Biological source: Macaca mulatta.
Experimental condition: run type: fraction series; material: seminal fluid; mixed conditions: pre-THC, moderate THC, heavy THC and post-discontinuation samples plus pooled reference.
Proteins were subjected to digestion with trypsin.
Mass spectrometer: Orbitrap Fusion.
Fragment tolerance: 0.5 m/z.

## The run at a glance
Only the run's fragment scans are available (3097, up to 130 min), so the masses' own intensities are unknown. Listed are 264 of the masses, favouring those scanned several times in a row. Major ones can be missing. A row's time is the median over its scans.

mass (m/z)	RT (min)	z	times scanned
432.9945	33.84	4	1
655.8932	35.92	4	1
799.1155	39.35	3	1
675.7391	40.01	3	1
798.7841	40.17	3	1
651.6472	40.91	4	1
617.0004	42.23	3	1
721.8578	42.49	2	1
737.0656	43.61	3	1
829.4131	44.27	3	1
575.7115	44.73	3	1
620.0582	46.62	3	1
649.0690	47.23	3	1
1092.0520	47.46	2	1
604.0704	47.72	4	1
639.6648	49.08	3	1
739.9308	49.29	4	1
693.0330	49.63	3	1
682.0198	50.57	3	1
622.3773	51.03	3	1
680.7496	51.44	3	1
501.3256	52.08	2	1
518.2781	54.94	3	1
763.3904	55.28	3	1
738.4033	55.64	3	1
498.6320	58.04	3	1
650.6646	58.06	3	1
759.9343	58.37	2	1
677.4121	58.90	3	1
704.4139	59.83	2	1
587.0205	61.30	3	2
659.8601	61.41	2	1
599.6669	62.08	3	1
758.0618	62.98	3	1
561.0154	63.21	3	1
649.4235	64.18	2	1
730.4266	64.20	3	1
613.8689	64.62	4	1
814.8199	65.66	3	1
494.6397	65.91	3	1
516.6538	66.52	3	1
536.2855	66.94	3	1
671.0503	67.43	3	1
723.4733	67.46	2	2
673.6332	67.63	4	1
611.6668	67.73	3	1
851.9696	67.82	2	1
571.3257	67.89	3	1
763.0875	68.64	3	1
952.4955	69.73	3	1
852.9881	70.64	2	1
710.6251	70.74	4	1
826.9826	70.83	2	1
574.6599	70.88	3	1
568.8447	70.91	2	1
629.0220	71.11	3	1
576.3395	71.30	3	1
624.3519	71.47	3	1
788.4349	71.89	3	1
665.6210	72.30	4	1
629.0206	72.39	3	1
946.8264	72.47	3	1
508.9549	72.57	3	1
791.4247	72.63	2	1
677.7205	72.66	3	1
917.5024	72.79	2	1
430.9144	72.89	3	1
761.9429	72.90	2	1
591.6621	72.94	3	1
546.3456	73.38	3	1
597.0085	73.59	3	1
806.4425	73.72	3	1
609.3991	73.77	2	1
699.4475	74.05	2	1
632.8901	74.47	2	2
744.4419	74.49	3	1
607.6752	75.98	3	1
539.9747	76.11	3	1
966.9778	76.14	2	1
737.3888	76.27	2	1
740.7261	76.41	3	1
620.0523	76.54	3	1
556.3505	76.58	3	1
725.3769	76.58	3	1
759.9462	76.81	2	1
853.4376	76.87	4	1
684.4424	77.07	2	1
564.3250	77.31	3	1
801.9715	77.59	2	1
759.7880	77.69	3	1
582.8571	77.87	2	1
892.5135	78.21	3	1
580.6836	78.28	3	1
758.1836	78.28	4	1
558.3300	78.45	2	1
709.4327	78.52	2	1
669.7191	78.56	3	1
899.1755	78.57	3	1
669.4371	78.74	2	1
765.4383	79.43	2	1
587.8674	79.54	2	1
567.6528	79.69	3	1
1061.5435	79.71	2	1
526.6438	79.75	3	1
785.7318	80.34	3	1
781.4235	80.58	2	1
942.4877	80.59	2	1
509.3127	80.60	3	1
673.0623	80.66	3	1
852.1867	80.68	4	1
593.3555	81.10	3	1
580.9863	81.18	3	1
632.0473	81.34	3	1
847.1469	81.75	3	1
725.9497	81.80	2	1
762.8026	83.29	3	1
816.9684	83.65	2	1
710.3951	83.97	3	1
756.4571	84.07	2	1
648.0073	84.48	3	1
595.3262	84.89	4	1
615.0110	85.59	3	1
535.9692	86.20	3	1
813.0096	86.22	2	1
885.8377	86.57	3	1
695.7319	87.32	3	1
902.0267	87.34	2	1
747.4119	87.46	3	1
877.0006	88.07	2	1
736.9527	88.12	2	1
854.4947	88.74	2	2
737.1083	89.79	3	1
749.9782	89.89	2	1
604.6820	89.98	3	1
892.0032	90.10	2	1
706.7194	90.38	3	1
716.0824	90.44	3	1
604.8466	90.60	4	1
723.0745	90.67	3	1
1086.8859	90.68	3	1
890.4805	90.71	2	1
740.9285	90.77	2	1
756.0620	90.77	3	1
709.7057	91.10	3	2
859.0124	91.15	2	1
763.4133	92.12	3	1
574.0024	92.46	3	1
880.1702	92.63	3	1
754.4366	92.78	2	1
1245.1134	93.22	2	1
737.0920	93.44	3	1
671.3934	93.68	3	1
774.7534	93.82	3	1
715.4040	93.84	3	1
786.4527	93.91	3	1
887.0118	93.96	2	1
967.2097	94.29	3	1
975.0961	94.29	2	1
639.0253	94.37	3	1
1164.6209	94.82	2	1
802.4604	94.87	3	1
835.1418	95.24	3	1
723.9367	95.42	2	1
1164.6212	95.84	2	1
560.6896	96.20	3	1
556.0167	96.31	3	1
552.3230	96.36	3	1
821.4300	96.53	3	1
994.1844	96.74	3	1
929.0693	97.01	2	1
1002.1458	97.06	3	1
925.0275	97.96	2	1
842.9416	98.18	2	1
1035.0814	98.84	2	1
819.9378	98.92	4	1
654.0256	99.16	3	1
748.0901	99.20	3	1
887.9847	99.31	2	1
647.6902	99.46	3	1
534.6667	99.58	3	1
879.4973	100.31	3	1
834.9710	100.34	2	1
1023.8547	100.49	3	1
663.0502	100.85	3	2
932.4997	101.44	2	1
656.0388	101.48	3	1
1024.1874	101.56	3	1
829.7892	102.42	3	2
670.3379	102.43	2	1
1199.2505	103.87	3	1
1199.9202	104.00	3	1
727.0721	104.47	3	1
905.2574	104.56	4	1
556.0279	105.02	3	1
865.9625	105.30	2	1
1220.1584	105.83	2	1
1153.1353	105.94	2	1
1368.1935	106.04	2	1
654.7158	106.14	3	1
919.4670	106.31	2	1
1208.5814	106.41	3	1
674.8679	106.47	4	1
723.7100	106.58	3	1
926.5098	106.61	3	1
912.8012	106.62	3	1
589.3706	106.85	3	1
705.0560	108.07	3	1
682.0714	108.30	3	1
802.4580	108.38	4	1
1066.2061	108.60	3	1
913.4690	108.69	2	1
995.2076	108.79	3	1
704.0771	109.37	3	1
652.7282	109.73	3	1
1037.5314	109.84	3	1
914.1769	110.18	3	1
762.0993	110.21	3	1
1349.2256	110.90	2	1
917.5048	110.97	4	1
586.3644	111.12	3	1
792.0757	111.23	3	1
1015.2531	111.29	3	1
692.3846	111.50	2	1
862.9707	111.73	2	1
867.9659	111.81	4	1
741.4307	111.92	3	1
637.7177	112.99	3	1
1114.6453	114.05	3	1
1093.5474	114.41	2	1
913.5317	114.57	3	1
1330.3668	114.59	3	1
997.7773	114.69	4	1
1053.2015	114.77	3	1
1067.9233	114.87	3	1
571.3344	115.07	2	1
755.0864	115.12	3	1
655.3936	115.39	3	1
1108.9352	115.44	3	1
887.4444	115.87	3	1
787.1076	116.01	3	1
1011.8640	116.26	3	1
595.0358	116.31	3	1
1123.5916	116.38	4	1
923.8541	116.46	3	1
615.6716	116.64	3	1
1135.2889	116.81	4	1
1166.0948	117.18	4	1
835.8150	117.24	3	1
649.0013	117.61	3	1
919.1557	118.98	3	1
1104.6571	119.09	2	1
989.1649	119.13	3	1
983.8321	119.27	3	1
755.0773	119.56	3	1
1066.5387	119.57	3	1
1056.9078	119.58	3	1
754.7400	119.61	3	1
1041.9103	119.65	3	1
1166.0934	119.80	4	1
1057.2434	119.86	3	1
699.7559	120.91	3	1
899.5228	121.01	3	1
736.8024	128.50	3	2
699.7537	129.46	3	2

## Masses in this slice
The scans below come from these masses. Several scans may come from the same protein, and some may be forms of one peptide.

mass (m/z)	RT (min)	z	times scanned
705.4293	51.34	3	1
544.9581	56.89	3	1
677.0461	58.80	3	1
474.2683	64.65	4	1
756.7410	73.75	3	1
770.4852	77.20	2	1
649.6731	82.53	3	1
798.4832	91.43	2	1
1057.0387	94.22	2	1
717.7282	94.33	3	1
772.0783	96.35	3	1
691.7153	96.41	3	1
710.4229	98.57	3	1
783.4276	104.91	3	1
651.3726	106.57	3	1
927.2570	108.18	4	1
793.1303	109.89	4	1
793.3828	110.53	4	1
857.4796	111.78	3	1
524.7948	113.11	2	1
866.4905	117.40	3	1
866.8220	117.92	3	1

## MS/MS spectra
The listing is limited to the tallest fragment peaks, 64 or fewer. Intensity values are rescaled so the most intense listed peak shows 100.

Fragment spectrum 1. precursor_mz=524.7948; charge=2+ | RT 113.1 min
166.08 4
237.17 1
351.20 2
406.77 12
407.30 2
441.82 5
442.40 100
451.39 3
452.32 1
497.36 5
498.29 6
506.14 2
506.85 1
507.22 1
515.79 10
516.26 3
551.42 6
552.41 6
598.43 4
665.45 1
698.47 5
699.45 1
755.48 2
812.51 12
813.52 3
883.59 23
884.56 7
Interpretation: (+304.21)-FVFGGAF
Confidence in the match: almost certain, 99%
From: Carboxylic ester hydrolase (CES5A, F7AIM4)
Peak assignments: {"166.08": "y1", "237.17": "y2", "498.29": "y5", "515.79": "precursor-H2O^2+", "551.42": "b2", "698.47": "b3", "699.45": "b3 M+1", "755.48": "b4", "812.51": "b5", "813.52": "b5 M+1", "883.59": "b6", "884.56": "b6 M+1"}

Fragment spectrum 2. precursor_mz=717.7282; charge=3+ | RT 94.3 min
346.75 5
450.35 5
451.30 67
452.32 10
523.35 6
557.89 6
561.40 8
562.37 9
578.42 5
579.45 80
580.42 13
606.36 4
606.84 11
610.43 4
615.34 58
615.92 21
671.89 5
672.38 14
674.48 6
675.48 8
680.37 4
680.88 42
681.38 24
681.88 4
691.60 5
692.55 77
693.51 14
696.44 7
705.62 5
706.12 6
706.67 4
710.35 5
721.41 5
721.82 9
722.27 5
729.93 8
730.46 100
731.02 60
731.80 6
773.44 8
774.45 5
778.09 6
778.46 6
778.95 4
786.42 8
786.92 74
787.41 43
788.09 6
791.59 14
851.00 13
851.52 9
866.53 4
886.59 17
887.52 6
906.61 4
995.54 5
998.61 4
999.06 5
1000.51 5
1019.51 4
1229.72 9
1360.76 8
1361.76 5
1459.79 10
Interpretation: (+304.21)-FASYINNDMVLQK(+304.21)
Confidence in the match: almost certain, 99%
From: Sialate O-acetylesterase (EGK_07044, G7NCV8)
Peak assignments: {"451.30": "y1", "523.35": "b2", "557.89": "b7^2+", "561.40": "y2-H2O", "562.37": "y2-NH3", "579.45": "y2", "580.42": "y2 M+1", "606.36": "b8-H2O^2+", "610.43": "b3", "615.34": "b8^2+", "671.89": "b9-H2O^2+", "674.48": "y3-H2O", "675.48": "y3-NH3", "680.88": "b9^2+", "692.55": "y3", "693.51": "y3 M+1", "721.41": "b10-H2O^2+", "730.46": "b10^2+", "773.44": "b4", "774.45": "b4 M+1", "778.09": "b11-H2O^2+", "786.92": "b11^2+", "791.59": "y4", "886.59": "b5", "887.52": "b5 M+1", "1000.51": "b6", "1229.72": "b8", "1360.76": "b9", "1459.79": "b10"}

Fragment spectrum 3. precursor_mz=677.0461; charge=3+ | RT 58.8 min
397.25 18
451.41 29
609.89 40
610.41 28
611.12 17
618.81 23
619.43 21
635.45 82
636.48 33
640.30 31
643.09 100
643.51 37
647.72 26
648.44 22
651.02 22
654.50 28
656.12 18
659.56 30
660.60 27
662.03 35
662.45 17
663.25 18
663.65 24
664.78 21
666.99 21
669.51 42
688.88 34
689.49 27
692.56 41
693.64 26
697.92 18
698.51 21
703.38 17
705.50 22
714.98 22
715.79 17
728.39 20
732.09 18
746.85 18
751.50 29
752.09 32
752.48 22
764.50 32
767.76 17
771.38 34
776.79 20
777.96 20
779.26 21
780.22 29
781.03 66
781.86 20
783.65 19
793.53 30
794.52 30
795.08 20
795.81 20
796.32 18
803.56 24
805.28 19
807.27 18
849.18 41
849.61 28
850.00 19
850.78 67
Interpretation: (+304.21)-QGSVPYNSVTGPSK(+304.21)
Confidence in the match: highly likely, 90%
From: Sialate O-acetylesterase (EGK_07044, G7NCV8)
Peak assignments: {"451.41": "y1", "635.45": "y3", "636.48": "y3 M+1", "669.51": "b10^2+", "692.56": "y4", "697.92": "b11^2+", "793.53": "y5"}

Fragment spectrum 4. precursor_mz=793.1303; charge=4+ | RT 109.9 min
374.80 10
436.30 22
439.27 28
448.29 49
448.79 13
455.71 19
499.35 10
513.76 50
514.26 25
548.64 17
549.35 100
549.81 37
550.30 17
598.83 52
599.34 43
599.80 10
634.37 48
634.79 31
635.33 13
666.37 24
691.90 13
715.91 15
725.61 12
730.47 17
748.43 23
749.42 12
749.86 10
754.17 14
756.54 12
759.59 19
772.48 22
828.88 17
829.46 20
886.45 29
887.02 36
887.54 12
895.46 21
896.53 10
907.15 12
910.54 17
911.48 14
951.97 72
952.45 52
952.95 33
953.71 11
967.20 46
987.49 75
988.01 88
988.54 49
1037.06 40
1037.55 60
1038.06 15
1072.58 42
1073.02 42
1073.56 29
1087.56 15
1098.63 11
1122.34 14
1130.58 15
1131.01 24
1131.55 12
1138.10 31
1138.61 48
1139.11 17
Interpretation: (+304.21)-MPNTFMAVAMDLC(+57.02)DRDSPFGSIHPR
Confidence in the match: almost certain, 99%
From: Sialate O-acetylesterase (EGK_07044, G7NCV8)
Peak assignments: {"436.30": "b1", "499.35": "y9^2+", "666.37": "y6", "730.47": "b4-H2O", "748.43": "b4", "749.42": "b4 M+1", "772.48": "y13^2+", "828.88": "y14^2+", "886.45": "y15^2+", "895.46": "b5", "896.53": "b5 M+1", "910.54": "y8", "987.49": "y17^2+", "1037.06": "y18^2+", "1072.58": "y19^2+", "1131.01": "b17^2+", "1138.10": "y20^2+"}

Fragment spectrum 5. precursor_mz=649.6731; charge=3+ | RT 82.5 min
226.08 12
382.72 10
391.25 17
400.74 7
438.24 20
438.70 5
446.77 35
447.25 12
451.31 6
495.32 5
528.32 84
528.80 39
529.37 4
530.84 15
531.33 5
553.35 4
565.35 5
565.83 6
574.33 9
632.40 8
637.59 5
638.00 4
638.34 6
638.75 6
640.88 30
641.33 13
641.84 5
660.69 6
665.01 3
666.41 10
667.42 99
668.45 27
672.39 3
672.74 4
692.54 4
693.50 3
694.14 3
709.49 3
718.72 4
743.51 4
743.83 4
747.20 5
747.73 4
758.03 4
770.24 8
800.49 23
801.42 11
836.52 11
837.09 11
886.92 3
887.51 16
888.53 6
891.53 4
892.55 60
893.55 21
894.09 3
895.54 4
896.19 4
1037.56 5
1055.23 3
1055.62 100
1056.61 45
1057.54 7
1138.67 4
Interpretation: (+304.21)-FTNPQPASPWDNLR
Confidence in the match: highly likely, 90%
From: Carboxylic ester hydrolase (CES5A, F7AIM4)
Peak assignments: {"382.72": "b4^2+", "400.74": "y6^2+", "446.77": "b5^2+", "528.32": "y9^2+", "530.84": "b7^2+", "553.35": "b2", "565.35": "b8-H2O^2+", "574.33": "b8^2+", "640.88": "y11^2+", "667.42": "b3", "668.45": "b3 M+1", "800.49": "y6", "801.42": "y6 M+1", "887.51": "y7", "888.53": "y7 M+1", "892.55": "b5", "893.55": "b5 M+1", "1037.56": "y9-H2O", "1055.62": "y9", "1056.61": "y9 M+1"}

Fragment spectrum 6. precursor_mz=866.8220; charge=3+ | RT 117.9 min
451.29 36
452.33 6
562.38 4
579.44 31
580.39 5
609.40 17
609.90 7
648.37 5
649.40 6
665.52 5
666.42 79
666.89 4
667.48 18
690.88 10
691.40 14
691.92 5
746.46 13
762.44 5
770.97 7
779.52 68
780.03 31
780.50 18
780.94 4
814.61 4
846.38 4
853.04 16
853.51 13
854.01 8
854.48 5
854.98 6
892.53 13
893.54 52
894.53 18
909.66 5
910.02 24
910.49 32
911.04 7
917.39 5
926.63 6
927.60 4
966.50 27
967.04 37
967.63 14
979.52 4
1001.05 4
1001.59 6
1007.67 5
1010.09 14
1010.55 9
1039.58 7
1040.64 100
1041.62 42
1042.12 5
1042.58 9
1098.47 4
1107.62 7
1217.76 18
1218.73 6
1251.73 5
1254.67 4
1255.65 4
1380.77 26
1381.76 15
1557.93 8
Interpretation: (+304.21)-VVDGAFFPNEPLDLLSQK(+304.21) selected as M+1
Confidence in the match: highly likely, 85%
From: Carboxylic ester hydrolase (CES5A, F7AIM4)
Peak assignments: {"451.29": "y1", "452.33": "y1 M+1", "562.38": "y2-NH3", "579.44": "y2", "580.39": "y2 M+1", "609.40": "y8^2+", "648.37": "y3-H2O", "649.40": "y3-NH3", "666.42": "y3", "690.88": "b10^2+", "746.46": "b5", "762.44": "y4-NH3", "779.52": "y4", "853.04": "y12^2+", "892.53": "y5", "893.54": "b6", "894.53": "b6 M+1", "910.02": "b14^2+", "926.63": "y13^2+", "966.50": "b15^2+", "1001.05": "b16-H2O^2+", "1007.67": "y6", "1010.09": "b16^2+", "1040.64": "b7", "1041.62": "b7 M+1", "1217.76": "y8", "1218.73": "y8 M+1", "1251.73": "b9", "1380.77": "b10", "1381.76": "b10 M+1", "1557.93": "y11"}

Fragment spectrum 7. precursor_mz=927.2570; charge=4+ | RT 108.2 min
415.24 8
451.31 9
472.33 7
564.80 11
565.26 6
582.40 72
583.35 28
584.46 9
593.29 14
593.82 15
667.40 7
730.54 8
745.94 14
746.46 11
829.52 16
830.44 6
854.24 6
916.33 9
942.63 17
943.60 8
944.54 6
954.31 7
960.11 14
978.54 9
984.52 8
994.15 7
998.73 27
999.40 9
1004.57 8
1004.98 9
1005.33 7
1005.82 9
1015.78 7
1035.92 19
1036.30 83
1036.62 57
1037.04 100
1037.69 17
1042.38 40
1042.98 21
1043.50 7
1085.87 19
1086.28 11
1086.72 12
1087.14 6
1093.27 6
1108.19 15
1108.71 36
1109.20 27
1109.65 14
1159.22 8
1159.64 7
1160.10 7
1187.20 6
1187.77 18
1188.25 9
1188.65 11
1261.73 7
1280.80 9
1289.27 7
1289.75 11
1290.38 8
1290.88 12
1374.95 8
Interpretation: (+304.21)-EPAGAVIWGFGTPGATVTVTLHQGQETIMK(+304.21) selected as M+1
Confidence in the match: more likely than not, 80%
From: Sialate O-acetylesterase (EGK_07044, G7NCV8), if the peptide is right
Peak assignments: {"451.31": "y1", "582.40": "y2", "583.35": "y2 M+1", "730.54": "b5", "829.52": "b6", "830.44": "b6 M+1", "942.63": "b7", "943.60": "b7 M+1", "1036.62": "y6-NH3", "1108.19": "y18^2+", "1109.20": "b20^2+", "1187.20": "y20^2+"}

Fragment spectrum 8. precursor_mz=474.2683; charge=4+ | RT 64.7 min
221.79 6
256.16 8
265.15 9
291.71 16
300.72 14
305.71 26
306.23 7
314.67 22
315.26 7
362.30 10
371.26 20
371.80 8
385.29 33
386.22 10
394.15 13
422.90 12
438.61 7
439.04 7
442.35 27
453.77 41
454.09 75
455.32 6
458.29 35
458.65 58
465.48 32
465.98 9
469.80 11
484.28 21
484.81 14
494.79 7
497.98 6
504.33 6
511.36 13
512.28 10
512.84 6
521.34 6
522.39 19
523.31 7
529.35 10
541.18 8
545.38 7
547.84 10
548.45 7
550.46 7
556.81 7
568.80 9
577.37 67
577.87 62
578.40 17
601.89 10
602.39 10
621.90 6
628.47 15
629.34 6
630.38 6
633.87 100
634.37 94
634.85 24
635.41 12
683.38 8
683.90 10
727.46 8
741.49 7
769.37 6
Interpretation: (+304.21)-HSVLWNAM(+15.99)IHPLR
Confidence in the match: almost certain, 99%
From: Sialate O-acetylesterase (EGK_07044, G7NCV8)
Peak assignments: {"265.15": "b2^2+", "314.67": "b3^2+", "371.26": "b4^2+", "385.29": "y3", "386.22": "y3 M+1", "442.35": "b1", "484.28": "y8^2+", "511.36": "b2-H2O", "521.34": "b6^2+", "522.39": "y4", "523.31": "y4 M+1", "529.35": "b2", "577.37": "y9^2+", "628.47": "b3", "629.34": "b3 M+1", "633.87": "y10^2+", "683.38": "y11^2+", "741.49": "b4"}

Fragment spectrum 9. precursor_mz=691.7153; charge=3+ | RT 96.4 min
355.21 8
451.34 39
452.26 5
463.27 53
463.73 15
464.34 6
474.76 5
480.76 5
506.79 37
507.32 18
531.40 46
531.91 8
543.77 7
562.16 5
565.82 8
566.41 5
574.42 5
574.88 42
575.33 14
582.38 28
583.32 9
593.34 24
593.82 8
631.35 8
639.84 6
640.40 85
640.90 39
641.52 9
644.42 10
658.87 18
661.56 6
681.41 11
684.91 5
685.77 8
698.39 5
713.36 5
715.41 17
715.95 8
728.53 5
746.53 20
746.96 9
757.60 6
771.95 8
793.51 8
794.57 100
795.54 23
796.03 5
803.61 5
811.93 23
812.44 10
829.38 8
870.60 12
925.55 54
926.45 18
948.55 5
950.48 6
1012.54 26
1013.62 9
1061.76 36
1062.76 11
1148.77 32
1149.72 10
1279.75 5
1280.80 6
Interpretation: (+304.21)-VYNIPGISPDMMK(+304.21)
Confidence in the match: almost certain, 99%
From: Kelch-like protein 10 (KLHL10, G7NIJ7)
Peak assignments: {"451.34": "y1", "452.26": "y1 M+1", "463.27": "y5^2+", "474.76": "b6^2+", "506.79": "y6^2+", "531.40": "b7^2+", "574.88": "b8^2+", "582.38": "y2", "583.32": "y2 M+1", "631.35": "y9-H2O^2+", "640.40": "y9^2+", "681.41": "b3", "685.77": "precursor-H2O^3+", "713.36": "y3", "746.53": "b11^2+", "794.57": "b4", "795.54": "b4 M+1", "811.93": "b12^2+", "925.55": "y5", "926.45": "y5 M+1", "948.55": "b6", "1012.54": "y6", "1013.62": "y6 M+1", "1061.76": "b7", "1062.76": "b7 M+1", "1148.77": "b8", "1149.72": "b8 M+1", "1279.75": "y9"}

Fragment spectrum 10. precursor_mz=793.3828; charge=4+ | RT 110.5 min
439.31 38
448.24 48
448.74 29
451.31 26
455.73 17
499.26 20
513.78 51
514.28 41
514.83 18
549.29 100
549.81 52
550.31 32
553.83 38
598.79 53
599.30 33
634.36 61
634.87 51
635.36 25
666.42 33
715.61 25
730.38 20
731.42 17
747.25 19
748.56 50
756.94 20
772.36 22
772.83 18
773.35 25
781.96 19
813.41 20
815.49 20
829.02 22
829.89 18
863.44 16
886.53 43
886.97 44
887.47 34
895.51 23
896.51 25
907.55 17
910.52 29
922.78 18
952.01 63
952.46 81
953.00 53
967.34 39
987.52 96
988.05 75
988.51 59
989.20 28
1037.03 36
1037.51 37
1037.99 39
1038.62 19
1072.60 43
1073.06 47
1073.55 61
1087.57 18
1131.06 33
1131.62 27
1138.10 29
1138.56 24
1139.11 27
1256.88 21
Interpretation: (+304.21)-MPNTFMAVAMDLC(+57.02)DRDSPFGSIHPR selected as M+1
Confidence in the match: highly likely, 85%
From: Sialate O-acetylesterase (EGK_07044, G7NCV8)
Peak assignments: {"455.73": "y8^2+", "499.26": "y9^2+", "666.42": "y6", "715.61": "y19^3+", "730.38": "b4-H2O", "748.56": "b4", "772.36": "y13^2+", "813.41": "y7", "829.02": "y14^2+", "886.53": "y15^2+", "895.51": "b5", "910.52": "y8", "987.52": "y17^2+", "1037.03": "y18^2+", "1072.60": "y19^2+", "1138.10": "y20^2+"}

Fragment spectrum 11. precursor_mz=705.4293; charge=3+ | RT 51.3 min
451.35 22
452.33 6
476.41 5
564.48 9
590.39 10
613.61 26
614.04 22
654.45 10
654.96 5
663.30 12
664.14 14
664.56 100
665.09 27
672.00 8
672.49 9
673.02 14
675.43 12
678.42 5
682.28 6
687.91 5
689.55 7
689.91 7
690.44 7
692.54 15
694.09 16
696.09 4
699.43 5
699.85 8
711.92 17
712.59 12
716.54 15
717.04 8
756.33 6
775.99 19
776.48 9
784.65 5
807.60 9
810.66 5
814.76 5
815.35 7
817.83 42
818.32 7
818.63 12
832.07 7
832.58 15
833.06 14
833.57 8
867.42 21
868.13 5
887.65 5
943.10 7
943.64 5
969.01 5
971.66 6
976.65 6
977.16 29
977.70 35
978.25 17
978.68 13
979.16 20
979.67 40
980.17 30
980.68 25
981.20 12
Interpretation: (+304.21)-K(+304.21)LGGSQQDQIK(+304.21)
Confidence in the match: highly likely, 90%
From: Transaldolase (TALDO1, A0A5F8AA30)
Peak assignments: {"451.35": "y1", "452.33": "y1 M+1", "564.48": "y2", "590.39": "b6^2+", "654.45": "b7^2+", "675.43": "y3-NH3", "689.55": "y10^2+", "692.54": "y3", "711.92": "b8^2+", "775.99": "b9^2+", "807.60": "y4", "832.58": "b10^2+ or b2-H2O"}

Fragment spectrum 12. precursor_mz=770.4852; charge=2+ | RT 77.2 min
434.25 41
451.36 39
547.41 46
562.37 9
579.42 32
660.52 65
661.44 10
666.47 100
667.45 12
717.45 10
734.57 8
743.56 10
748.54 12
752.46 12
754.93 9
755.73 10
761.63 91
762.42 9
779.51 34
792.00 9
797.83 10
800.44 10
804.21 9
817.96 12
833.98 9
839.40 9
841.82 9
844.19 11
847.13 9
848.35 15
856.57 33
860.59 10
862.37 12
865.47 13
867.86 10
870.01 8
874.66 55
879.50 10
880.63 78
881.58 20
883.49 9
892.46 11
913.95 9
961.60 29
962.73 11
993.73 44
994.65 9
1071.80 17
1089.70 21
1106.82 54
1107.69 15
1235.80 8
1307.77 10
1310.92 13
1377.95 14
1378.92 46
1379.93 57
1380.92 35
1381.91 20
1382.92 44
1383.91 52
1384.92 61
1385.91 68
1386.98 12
Interpretation: (+304.21)-ELLTLSQK(+304.21)
Confidence in the match: almost certain, 99%
From: Carboxylic ester hydrolase (CES5A, F7AIM4)
Peak assignments: {"434.25": "b1", "451.36": "y1", "547.41": "b2", "562.37": "y2-NH3", "579.42": "y2", "660.52": "b3", "661.44": "b3 M+1", "666.47": "y3", "667.45": "y3 M+1", "743.56": "b4-H2O", "779.51": "y4", "856.57": "b5-H2O", "874.66": "b5", "880.63": "y5", "881.58": "y5 M+1", "961.60": "b6", "962.73": "b6 M+1", "993.73": "y6", "994.65": "y6 M+1", "1071.80": "b7-H2O", "1089.70": "b7", "1106.82": "y7", "1107.69": "y7 M+1"}

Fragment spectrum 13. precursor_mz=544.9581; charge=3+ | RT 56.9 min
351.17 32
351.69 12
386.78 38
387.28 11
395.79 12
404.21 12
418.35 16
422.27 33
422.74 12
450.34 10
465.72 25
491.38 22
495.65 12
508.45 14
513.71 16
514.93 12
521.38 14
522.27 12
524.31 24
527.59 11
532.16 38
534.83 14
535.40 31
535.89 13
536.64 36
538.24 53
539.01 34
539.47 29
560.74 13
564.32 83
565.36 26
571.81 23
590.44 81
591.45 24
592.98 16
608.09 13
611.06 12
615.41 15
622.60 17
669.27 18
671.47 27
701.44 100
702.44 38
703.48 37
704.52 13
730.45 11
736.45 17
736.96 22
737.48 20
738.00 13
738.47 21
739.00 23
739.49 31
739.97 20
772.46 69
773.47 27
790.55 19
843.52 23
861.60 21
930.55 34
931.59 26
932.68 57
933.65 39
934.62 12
Interpretation: unknown

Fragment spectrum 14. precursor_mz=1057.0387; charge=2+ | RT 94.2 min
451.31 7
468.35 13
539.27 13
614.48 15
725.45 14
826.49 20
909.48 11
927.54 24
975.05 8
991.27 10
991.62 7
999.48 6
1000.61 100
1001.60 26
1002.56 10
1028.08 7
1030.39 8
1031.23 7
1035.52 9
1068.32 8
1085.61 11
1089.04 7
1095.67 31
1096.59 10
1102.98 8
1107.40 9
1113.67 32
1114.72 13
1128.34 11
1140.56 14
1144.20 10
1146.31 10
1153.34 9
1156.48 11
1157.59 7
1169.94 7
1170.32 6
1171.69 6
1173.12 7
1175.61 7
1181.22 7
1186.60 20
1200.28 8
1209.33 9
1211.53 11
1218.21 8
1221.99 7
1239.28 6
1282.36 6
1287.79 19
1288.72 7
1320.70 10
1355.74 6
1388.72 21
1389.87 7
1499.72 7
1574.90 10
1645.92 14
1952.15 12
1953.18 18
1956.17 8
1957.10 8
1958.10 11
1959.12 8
Interpretation: (+304.21)-YAWTTWPC(+57.02)EYK(+304.21)
Confidence in the match: almost certain, 99%
From: Sialate O-acetylesterase (EGK_07044, G7NCV8)
Peak assignments: {"451.31": "y1", "468.35": "b1", "539.27": "b2", "614.48": "y2", "725.45": "b3", "826.49": "b4", "909.48": "b5-H2O", "927.54": "b5", "1000.61": "y5", "1001.60": "y5 M+1", "1085.61": "a6", "1095.67": "b6-H2O", "1096.59": "b6-H2O M+1", "1113.67": "b6", "1114.72": "b6 M+1", "1186.60": "y6", "1287.79": "y7", "1288.72": "y7 M+1", "1388.72": "y8", "1389.87": "y8 M+1", "1499.72": "b9", "1574.90": "y9", "1645.92": "y10"}

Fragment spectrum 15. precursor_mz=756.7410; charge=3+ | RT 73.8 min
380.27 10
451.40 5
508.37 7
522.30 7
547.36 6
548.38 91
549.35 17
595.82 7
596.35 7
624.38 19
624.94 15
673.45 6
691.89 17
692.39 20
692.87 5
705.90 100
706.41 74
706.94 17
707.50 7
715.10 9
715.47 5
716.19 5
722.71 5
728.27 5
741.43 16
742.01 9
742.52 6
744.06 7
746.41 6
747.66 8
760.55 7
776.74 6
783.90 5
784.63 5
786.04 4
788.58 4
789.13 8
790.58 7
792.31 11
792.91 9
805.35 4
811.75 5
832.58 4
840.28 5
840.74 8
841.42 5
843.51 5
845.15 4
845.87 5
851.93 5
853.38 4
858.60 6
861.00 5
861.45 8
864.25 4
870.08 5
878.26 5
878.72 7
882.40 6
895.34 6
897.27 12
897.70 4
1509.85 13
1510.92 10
Interpretation: (+304.21)-WHQTADFGYVPNPK(+304.21)
Confidence in the match: almost certain, 99%
From: Sialate O-acetylesterase (EGK_07044, G7NCV8)
Peak assignments: {"380.27": "y4^2+", "451.40": "y1", "522.30": "b6^2+", "548.38": "y2", "549.35": "y2 M+1", "595.82": "b7^2+", "624.38": "b8^2+", "705.90": "b9^2+", "706.41": "y10^2+", "741.43": "y4-H2O", "858.60": "y5", "861.00": "b12^2+", "1509.85": "b10", "1510.92": "b10 M+1"}

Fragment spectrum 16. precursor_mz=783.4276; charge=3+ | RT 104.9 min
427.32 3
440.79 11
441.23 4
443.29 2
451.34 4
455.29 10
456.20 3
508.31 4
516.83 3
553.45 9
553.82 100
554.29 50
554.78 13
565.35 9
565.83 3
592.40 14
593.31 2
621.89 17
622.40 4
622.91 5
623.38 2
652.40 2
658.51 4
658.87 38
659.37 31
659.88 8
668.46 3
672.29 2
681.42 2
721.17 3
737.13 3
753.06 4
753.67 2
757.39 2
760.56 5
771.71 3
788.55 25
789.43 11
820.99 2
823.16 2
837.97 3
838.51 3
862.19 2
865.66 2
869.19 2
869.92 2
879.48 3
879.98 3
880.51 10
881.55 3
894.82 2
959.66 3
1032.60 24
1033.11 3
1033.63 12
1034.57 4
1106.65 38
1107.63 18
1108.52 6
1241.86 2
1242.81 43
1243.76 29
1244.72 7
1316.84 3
Interpretation: (+304.21)-MGVPVPFPIPEPDGC(+57.02)K(+304.21)
Confidence in the match: highly likely, 90%
From: NPC intracellular cholesterol transporter 2 (EGK_18376, G7MYT1)
Peak assignments: {"440.79": "y5^2+", "451.34": "y1", "553.82": "y7^2+", "565.35": "b8^2+", "592.40": "b3", "593.31": "b3 M+1", "621.89": "b9^2+", "658.87": "y9^2+", "668.46": "y3", "760.56": "a5", "788.55": "b5", "789.43": "b5 M+1", "880.51": "y5", "881.55": "y5 M+1", "1032.60": "b7", "1106.65": "y7", "1107.63": "y7 M+1", "1242.81": "b9", "1243.76": "b9 M+1", "1316.84": "y9"}

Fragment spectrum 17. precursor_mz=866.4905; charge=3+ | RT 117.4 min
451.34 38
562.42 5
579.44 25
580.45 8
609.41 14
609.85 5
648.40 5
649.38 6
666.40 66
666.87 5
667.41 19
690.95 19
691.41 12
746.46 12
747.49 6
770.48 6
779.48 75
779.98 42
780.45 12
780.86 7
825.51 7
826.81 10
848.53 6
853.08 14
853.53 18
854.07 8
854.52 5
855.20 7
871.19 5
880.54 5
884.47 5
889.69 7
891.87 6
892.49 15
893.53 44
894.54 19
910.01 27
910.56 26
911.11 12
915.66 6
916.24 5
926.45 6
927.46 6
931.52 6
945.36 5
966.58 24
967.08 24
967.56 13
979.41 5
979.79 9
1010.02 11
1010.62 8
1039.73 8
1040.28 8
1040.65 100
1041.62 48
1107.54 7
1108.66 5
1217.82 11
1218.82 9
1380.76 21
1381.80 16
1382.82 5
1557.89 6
Interpretation: (+304.21)-VVDGAFFPNEPLDLLSQK(+304.21)
Confidence in the match: almost certain, 99%
From: Carboxylic ester hydrolase (CES5A, F7AIM4)
Peak assignments: {"451.34": "y1", "562.42": "y2-NH3", "579.44": "y2", "580.45": "y2 M+1", "609.41": "y8^2+", "648.40": "y3-H2O", "649.38": "y3-NH3", "666.40": "y3", "690.95": "b10^2+", "746.46": "b5", "747.49": "b5 M+1", "770.48": "y11-H2O^2+", "779.48": "y4", "853.08": "y12^2+", "892.49": "y5", "893.53": "b6", "894.54": "b6 M+1", "910.01": "b14^2+", "926.45": "y13^2+", "966.58": "b15^2+", "1010.02": "b16^2+", "1040.65": "b7", "1041.62": "b7 M+1", "1217.82": "y8", "1218.82": "y8 M+1", "1380.76": "b10", "1381.80": "b10 M+1", "1557.89": "y11"}

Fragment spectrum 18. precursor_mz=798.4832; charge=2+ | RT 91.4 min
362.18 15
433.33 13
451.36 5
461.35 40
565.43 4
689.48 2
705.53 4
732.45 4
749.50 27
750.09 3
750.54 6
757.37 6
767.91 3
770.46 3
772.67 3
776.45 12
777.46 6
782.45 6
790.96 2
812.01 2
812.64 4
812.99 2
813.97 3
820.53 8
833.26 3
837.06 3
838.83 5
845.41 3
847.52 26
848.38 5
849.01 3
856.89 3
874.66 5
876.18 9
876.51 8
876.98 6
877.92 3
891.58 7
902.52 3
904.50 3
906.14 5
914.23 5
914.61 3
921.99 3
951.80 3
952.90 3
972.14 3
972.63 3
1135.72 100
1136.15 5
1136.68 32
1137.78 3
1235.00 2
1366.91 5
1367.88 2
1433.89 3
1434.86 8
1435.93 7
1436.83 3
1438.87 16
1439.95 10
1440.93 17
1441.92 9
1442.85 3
Interpretation: (+304.21)-GVPFAAPPLGPLR
Confidence in the match: more likely than not, 65%
From: Carboxylic ester hydrolase (CES5A, F7AIM4), if the peptide is right
Peak assignments: {"362.18": "b1", "433.33": "a2", "461.35": "b2", "705.53": "b4", "732.45": "y7-NH3", "749.50": "y7", "776.45": "b5", "777.46": "b5 M+1", "820.53": "y8", "847.52": "b6", "848.38": "b6 M+1", "891.58": "y9", "1135.72": "y11"}

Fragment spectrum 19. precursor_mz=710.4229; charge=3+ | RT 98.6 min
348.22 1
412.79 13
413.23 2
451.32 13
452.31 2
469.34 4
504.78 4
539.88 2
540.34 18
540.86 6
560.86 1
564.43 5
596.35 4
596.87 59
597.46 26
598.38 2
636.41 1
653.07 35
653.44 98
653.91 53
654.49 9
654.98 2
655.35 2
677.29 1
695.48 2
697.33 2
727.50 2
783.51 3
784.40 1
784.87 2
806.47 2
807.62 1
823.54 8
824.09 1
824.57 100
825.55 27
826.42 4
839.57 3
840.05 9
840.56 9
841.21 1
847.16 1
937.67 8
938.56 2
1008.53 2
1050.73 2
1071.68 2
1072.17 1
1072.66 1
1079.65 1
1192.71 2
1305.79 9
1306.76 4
Interpretation: (+304.21)-AIM(+15.99)ESGVAIIPYLK(+304.21)
Confidence in the match: almost certain, 99%
From: Carboxylic ester hydrolase (CES5A, F7AIM4)
Peak assignments: {"412.79": "y4^2+", "451.32": "y1", "452.31": "y1 M+1", "469.34": "y5^2+", "504.78": "b7^2+", "540.34": "b8^2+", "564.43": "y2", "596.87": "b9^2+", "653.44": "b10^2+", "783.51": "b12^2+", "824.57": "y4", "825.55": "y4 M+1", "840.05": "b13^2+", "937.67": "y5", "938.56": "y5 M+1", "1008.53": "b7", "1079.65": "b8", "1192.71": "b9", "1305.79": "b10", "1306.76": "b10 M+1"}

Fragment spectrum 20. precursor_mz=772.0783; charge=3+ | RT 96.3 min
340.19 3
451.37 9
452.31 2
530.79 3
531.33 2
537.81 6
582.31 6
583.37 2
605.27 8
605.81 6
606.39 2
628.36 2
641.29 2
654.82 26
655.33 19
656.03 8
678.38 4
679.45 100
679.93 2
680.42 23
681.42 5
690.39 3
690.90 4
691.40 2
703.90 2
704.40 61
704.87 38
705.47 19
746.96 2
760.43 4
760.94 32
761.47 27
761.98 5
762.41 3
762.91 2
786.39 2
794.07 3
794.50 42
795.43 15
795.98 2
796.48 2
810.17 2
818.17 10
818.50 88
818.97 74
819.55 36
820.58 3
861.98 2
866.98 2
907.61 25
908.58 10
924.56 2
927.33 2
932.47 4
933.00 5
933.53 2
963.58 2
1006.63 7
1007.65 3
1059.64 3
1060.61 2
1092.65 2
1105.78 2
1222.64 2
Interpretation: (+304.21)-AHFDTWM(+15.99)VVLDPMK(+304.21)
Confidence in the match: almost certain, 98%
From: Sialate O-acetylesterase (EGK_07044, G7NCV8)
Peak assignments: {"451.37": "y1", "452.31": "y1 M+1", "582.31": "y2", "583.37": "y2 M+1", "605.27": "b7^2+", "654.82": "b8^2+", "679.45": "y3", "704.40": "b9^2+", "760.94": "b10^2+", "794.50": "y4", "795.43": "y4 M+1", "818.50": "b11^2+", "866.98": "b12^2+", "907.61": "y5", "908.58": "y5 M+1", "932.47": "b13^2+", "1006.63": "y6", "1007.65": "y6 M+1", "1105.78": "y7"}

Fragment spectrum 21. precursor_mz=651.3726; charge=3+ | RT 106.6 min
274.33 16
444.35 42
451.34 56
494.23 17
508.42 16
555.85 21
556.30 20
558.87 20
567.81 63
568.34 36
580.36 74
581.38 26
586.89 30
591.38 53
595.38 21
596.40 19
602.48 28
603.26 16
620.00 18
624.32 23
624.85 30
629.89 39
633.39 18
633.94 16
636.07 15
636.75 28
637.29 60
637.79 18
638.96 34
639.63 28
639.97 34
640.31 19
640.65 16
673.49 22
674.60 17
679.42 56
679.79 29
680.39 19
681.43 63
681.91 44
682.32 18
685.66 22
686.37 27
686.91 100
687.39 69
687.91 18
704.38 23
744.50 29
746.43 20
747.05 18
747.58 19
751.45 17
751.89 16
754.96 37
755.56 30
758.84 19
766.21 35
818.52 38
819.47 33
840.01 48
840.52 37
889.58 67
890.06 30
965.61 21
Interpretation: (+304.21)-LLAAADQFNIM(+15.99)GIVR
Confidence in the match: almost certain, 99%
From: Kelch-like protein 10 (KLHL10, G7NIJ7)
Peak assignments: {"274.33": "y2", "444.35": "y4", "567.81": "b8^2+", "591.38": "y5", "602.48": "b3", "624.85": "b9^2+", "640.31": "y11^2+", "673.49": "b4", "681.43": "b10^2+", "686.37": "y6-H2O", "704.38": "y6", "744.50": "b5", "754.96": "b11^2+", "818.52": "y7", "840.01": "b13^2+", "889.58": "b14^2+", "965.61": "y8"}

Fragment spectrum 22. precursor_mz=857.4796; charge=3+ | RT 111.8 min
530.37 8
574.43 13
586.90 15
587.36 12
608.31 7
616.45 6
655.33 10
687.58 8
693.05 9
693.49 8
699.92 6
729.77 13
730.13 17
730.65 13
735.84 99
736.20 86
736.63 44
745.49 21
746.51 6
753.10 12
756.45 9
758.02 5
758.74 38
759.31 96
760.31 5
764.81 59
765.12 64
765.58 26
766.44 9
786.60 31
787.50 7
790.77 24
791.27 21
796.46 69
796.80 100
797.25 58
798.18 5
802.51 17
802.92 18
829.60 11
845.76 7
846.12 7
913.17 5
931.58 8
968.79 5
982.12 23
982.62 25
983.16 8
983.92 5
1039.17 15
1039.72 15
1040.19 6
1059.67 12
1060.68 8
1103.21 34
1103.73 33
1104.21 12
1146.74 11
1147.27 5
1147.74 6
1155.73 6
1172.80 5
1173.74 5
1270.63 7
Interpretation: (+304.21)-LVVEWQLQDDK(+304.21)NQSLF
Confidence in the match: highly likely, 90%
From: NPC intracellular cholesterol transporter 2 (EGK_18376, G7MYT1)
Peak assignments: {"608.31": "y5", "616.45": "b3", "745.49": "b4", "746.51": "b4 M+1", "756.45": "y10^2+", "931.58": "b5", "982.12": "b11^2+", "1039.17": "b12^2+", "1059.67": "b6", "1060.68": "b6 M+1", "1103.21": "b13^2+", "1146.74": "b14^2+", "1172.80": "b7", "1270.63": "y8"}

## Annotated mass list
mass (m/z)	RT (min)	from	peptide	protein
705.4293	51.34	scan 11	(+304.21)-K(+304.21)LGGSQQDQIK(+304.21)	TALDO1
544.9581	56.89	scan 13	not assigned	-
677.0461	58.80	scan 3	(+304.21)-QGSVPYNSVTGPSK(+304.21)	Sialate O-acetylesterase (G7NCV8)
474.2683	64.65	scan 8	(+304.21)-HSVLWNAM(+15.99)IHPLR	Sialate O-acetylesterase (G7NCV8)
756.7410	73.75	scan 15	(+304.21)-WHQTADFGYVPNPK(+304.21)	Sialate O-acetylesterase (G7NCV8)
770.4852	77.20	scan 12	(+304.21)-ELLTLSQK(+304.21)	CES5A
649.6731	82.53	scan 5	(+304.21)-FTNPQPASPWDNLR	CES5A
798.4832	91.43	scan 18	(+304.21)-GVPFAAPPLGPLR (uncertain)	CES5A, if the peptide is right
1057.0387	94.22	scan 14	(+304.21)-YAWTTWPC(+57.02)EYK(+304.21)	Sialate O-acetylesterase (G7NCV8)
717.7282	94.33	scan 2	(+304.21)-FASYINNDMVLQK(+304.21)	Sialate O-acetylesterase (G7NCV8)
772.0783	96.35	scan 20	(+304.21)-AHFDTWM(+15.99)VVLDPMK(+304.21)	Sialate O-acetylesterase (G7NCV8)
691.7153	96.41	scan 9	(+304.21)-VYNIPGISPDMMK(+304.21)	KLHL10
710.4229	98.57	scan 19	(+304.21)-AIM(+15.99)ESGVAIIPYLK(+304.21)	CES5A
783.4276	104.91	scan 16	(+304.21)-MGVPVPFPIPEPDGC(+57.02)K(+304.21)	NPC intracellular cholesterol transporter 2 (G7MYT1)
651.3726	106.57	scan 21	(+304.21)-LLAAADQFNIM(+15.99)GIVR	KLHL10
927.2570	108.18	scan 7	(+304.21)-EPAGAVIWGFGTPGATVTVTLHQGQETIMK(+304.21) selected as M+1 (uncertain)	Sialate O-acetylesterase (G7NCV8), if the peptide is right
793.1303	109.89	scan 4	(+304.21)-MPNTFMAVAMDLC(+57.02)DRDSPFGSIHPR	Sialate O-acetylesterase (G7NCV8)
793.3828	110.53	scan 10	(+304.21)-MPNTFMAVAMDLC(+57.02)DRDSPFGSIHPR selected as M+1	Sialate O-acetylesterase (G7NCV8)
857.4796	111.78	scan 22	(+304.21)-LVVEWQLQDDK(+304.21)NQSLF	NPC intracellular cholesterol transporter 2 (G7MYT1)
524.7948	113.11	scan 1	(+304.21)-FVFGGAF	CES5A
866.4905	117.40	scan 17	(+304.21)-VVDGAFFPNEPLDLLSQK(+304.21)	CES5A
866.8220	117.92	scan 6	(+304.21)-VVDGAFFPNEPLDLLSQK(+304.21) selected as M+1	CES5A

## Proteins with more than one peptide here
- Scans 1, 5, 6, 12, 17 and 19: 5 peptides of Carboxylic ester hydrolase (CES5A, F7AIM4). These scans cover residues 101-114, 276-289, 327-334, 341-358 and 488-494 of its 604 residues. Scan 18 may belong here too.
- Scans 2, 3, 4, 8, 10, 14, 15 and 20: 7 peptides of Sialate O-acetylesterase (EGK_07044, G7NCV8). These scans cover residues 80-92, 129-142, 292-318, 393-431 and 532-542 of its 575 residues. Scan 7 may belong here too.
- Scans 9 and 21: 2 peptides of Kelch-like protein 10 (KLHL10, G7NIJ7). These scans cover residues 79-91 and 112-126 of its 608 residues.
- Scans 16 and 22: 2 peptides of NPC intracellular cholesterol transporter 2 (EGK_18376, G7MYT1). These scans cover residues 79-94 and 124-139 of its 201 residues.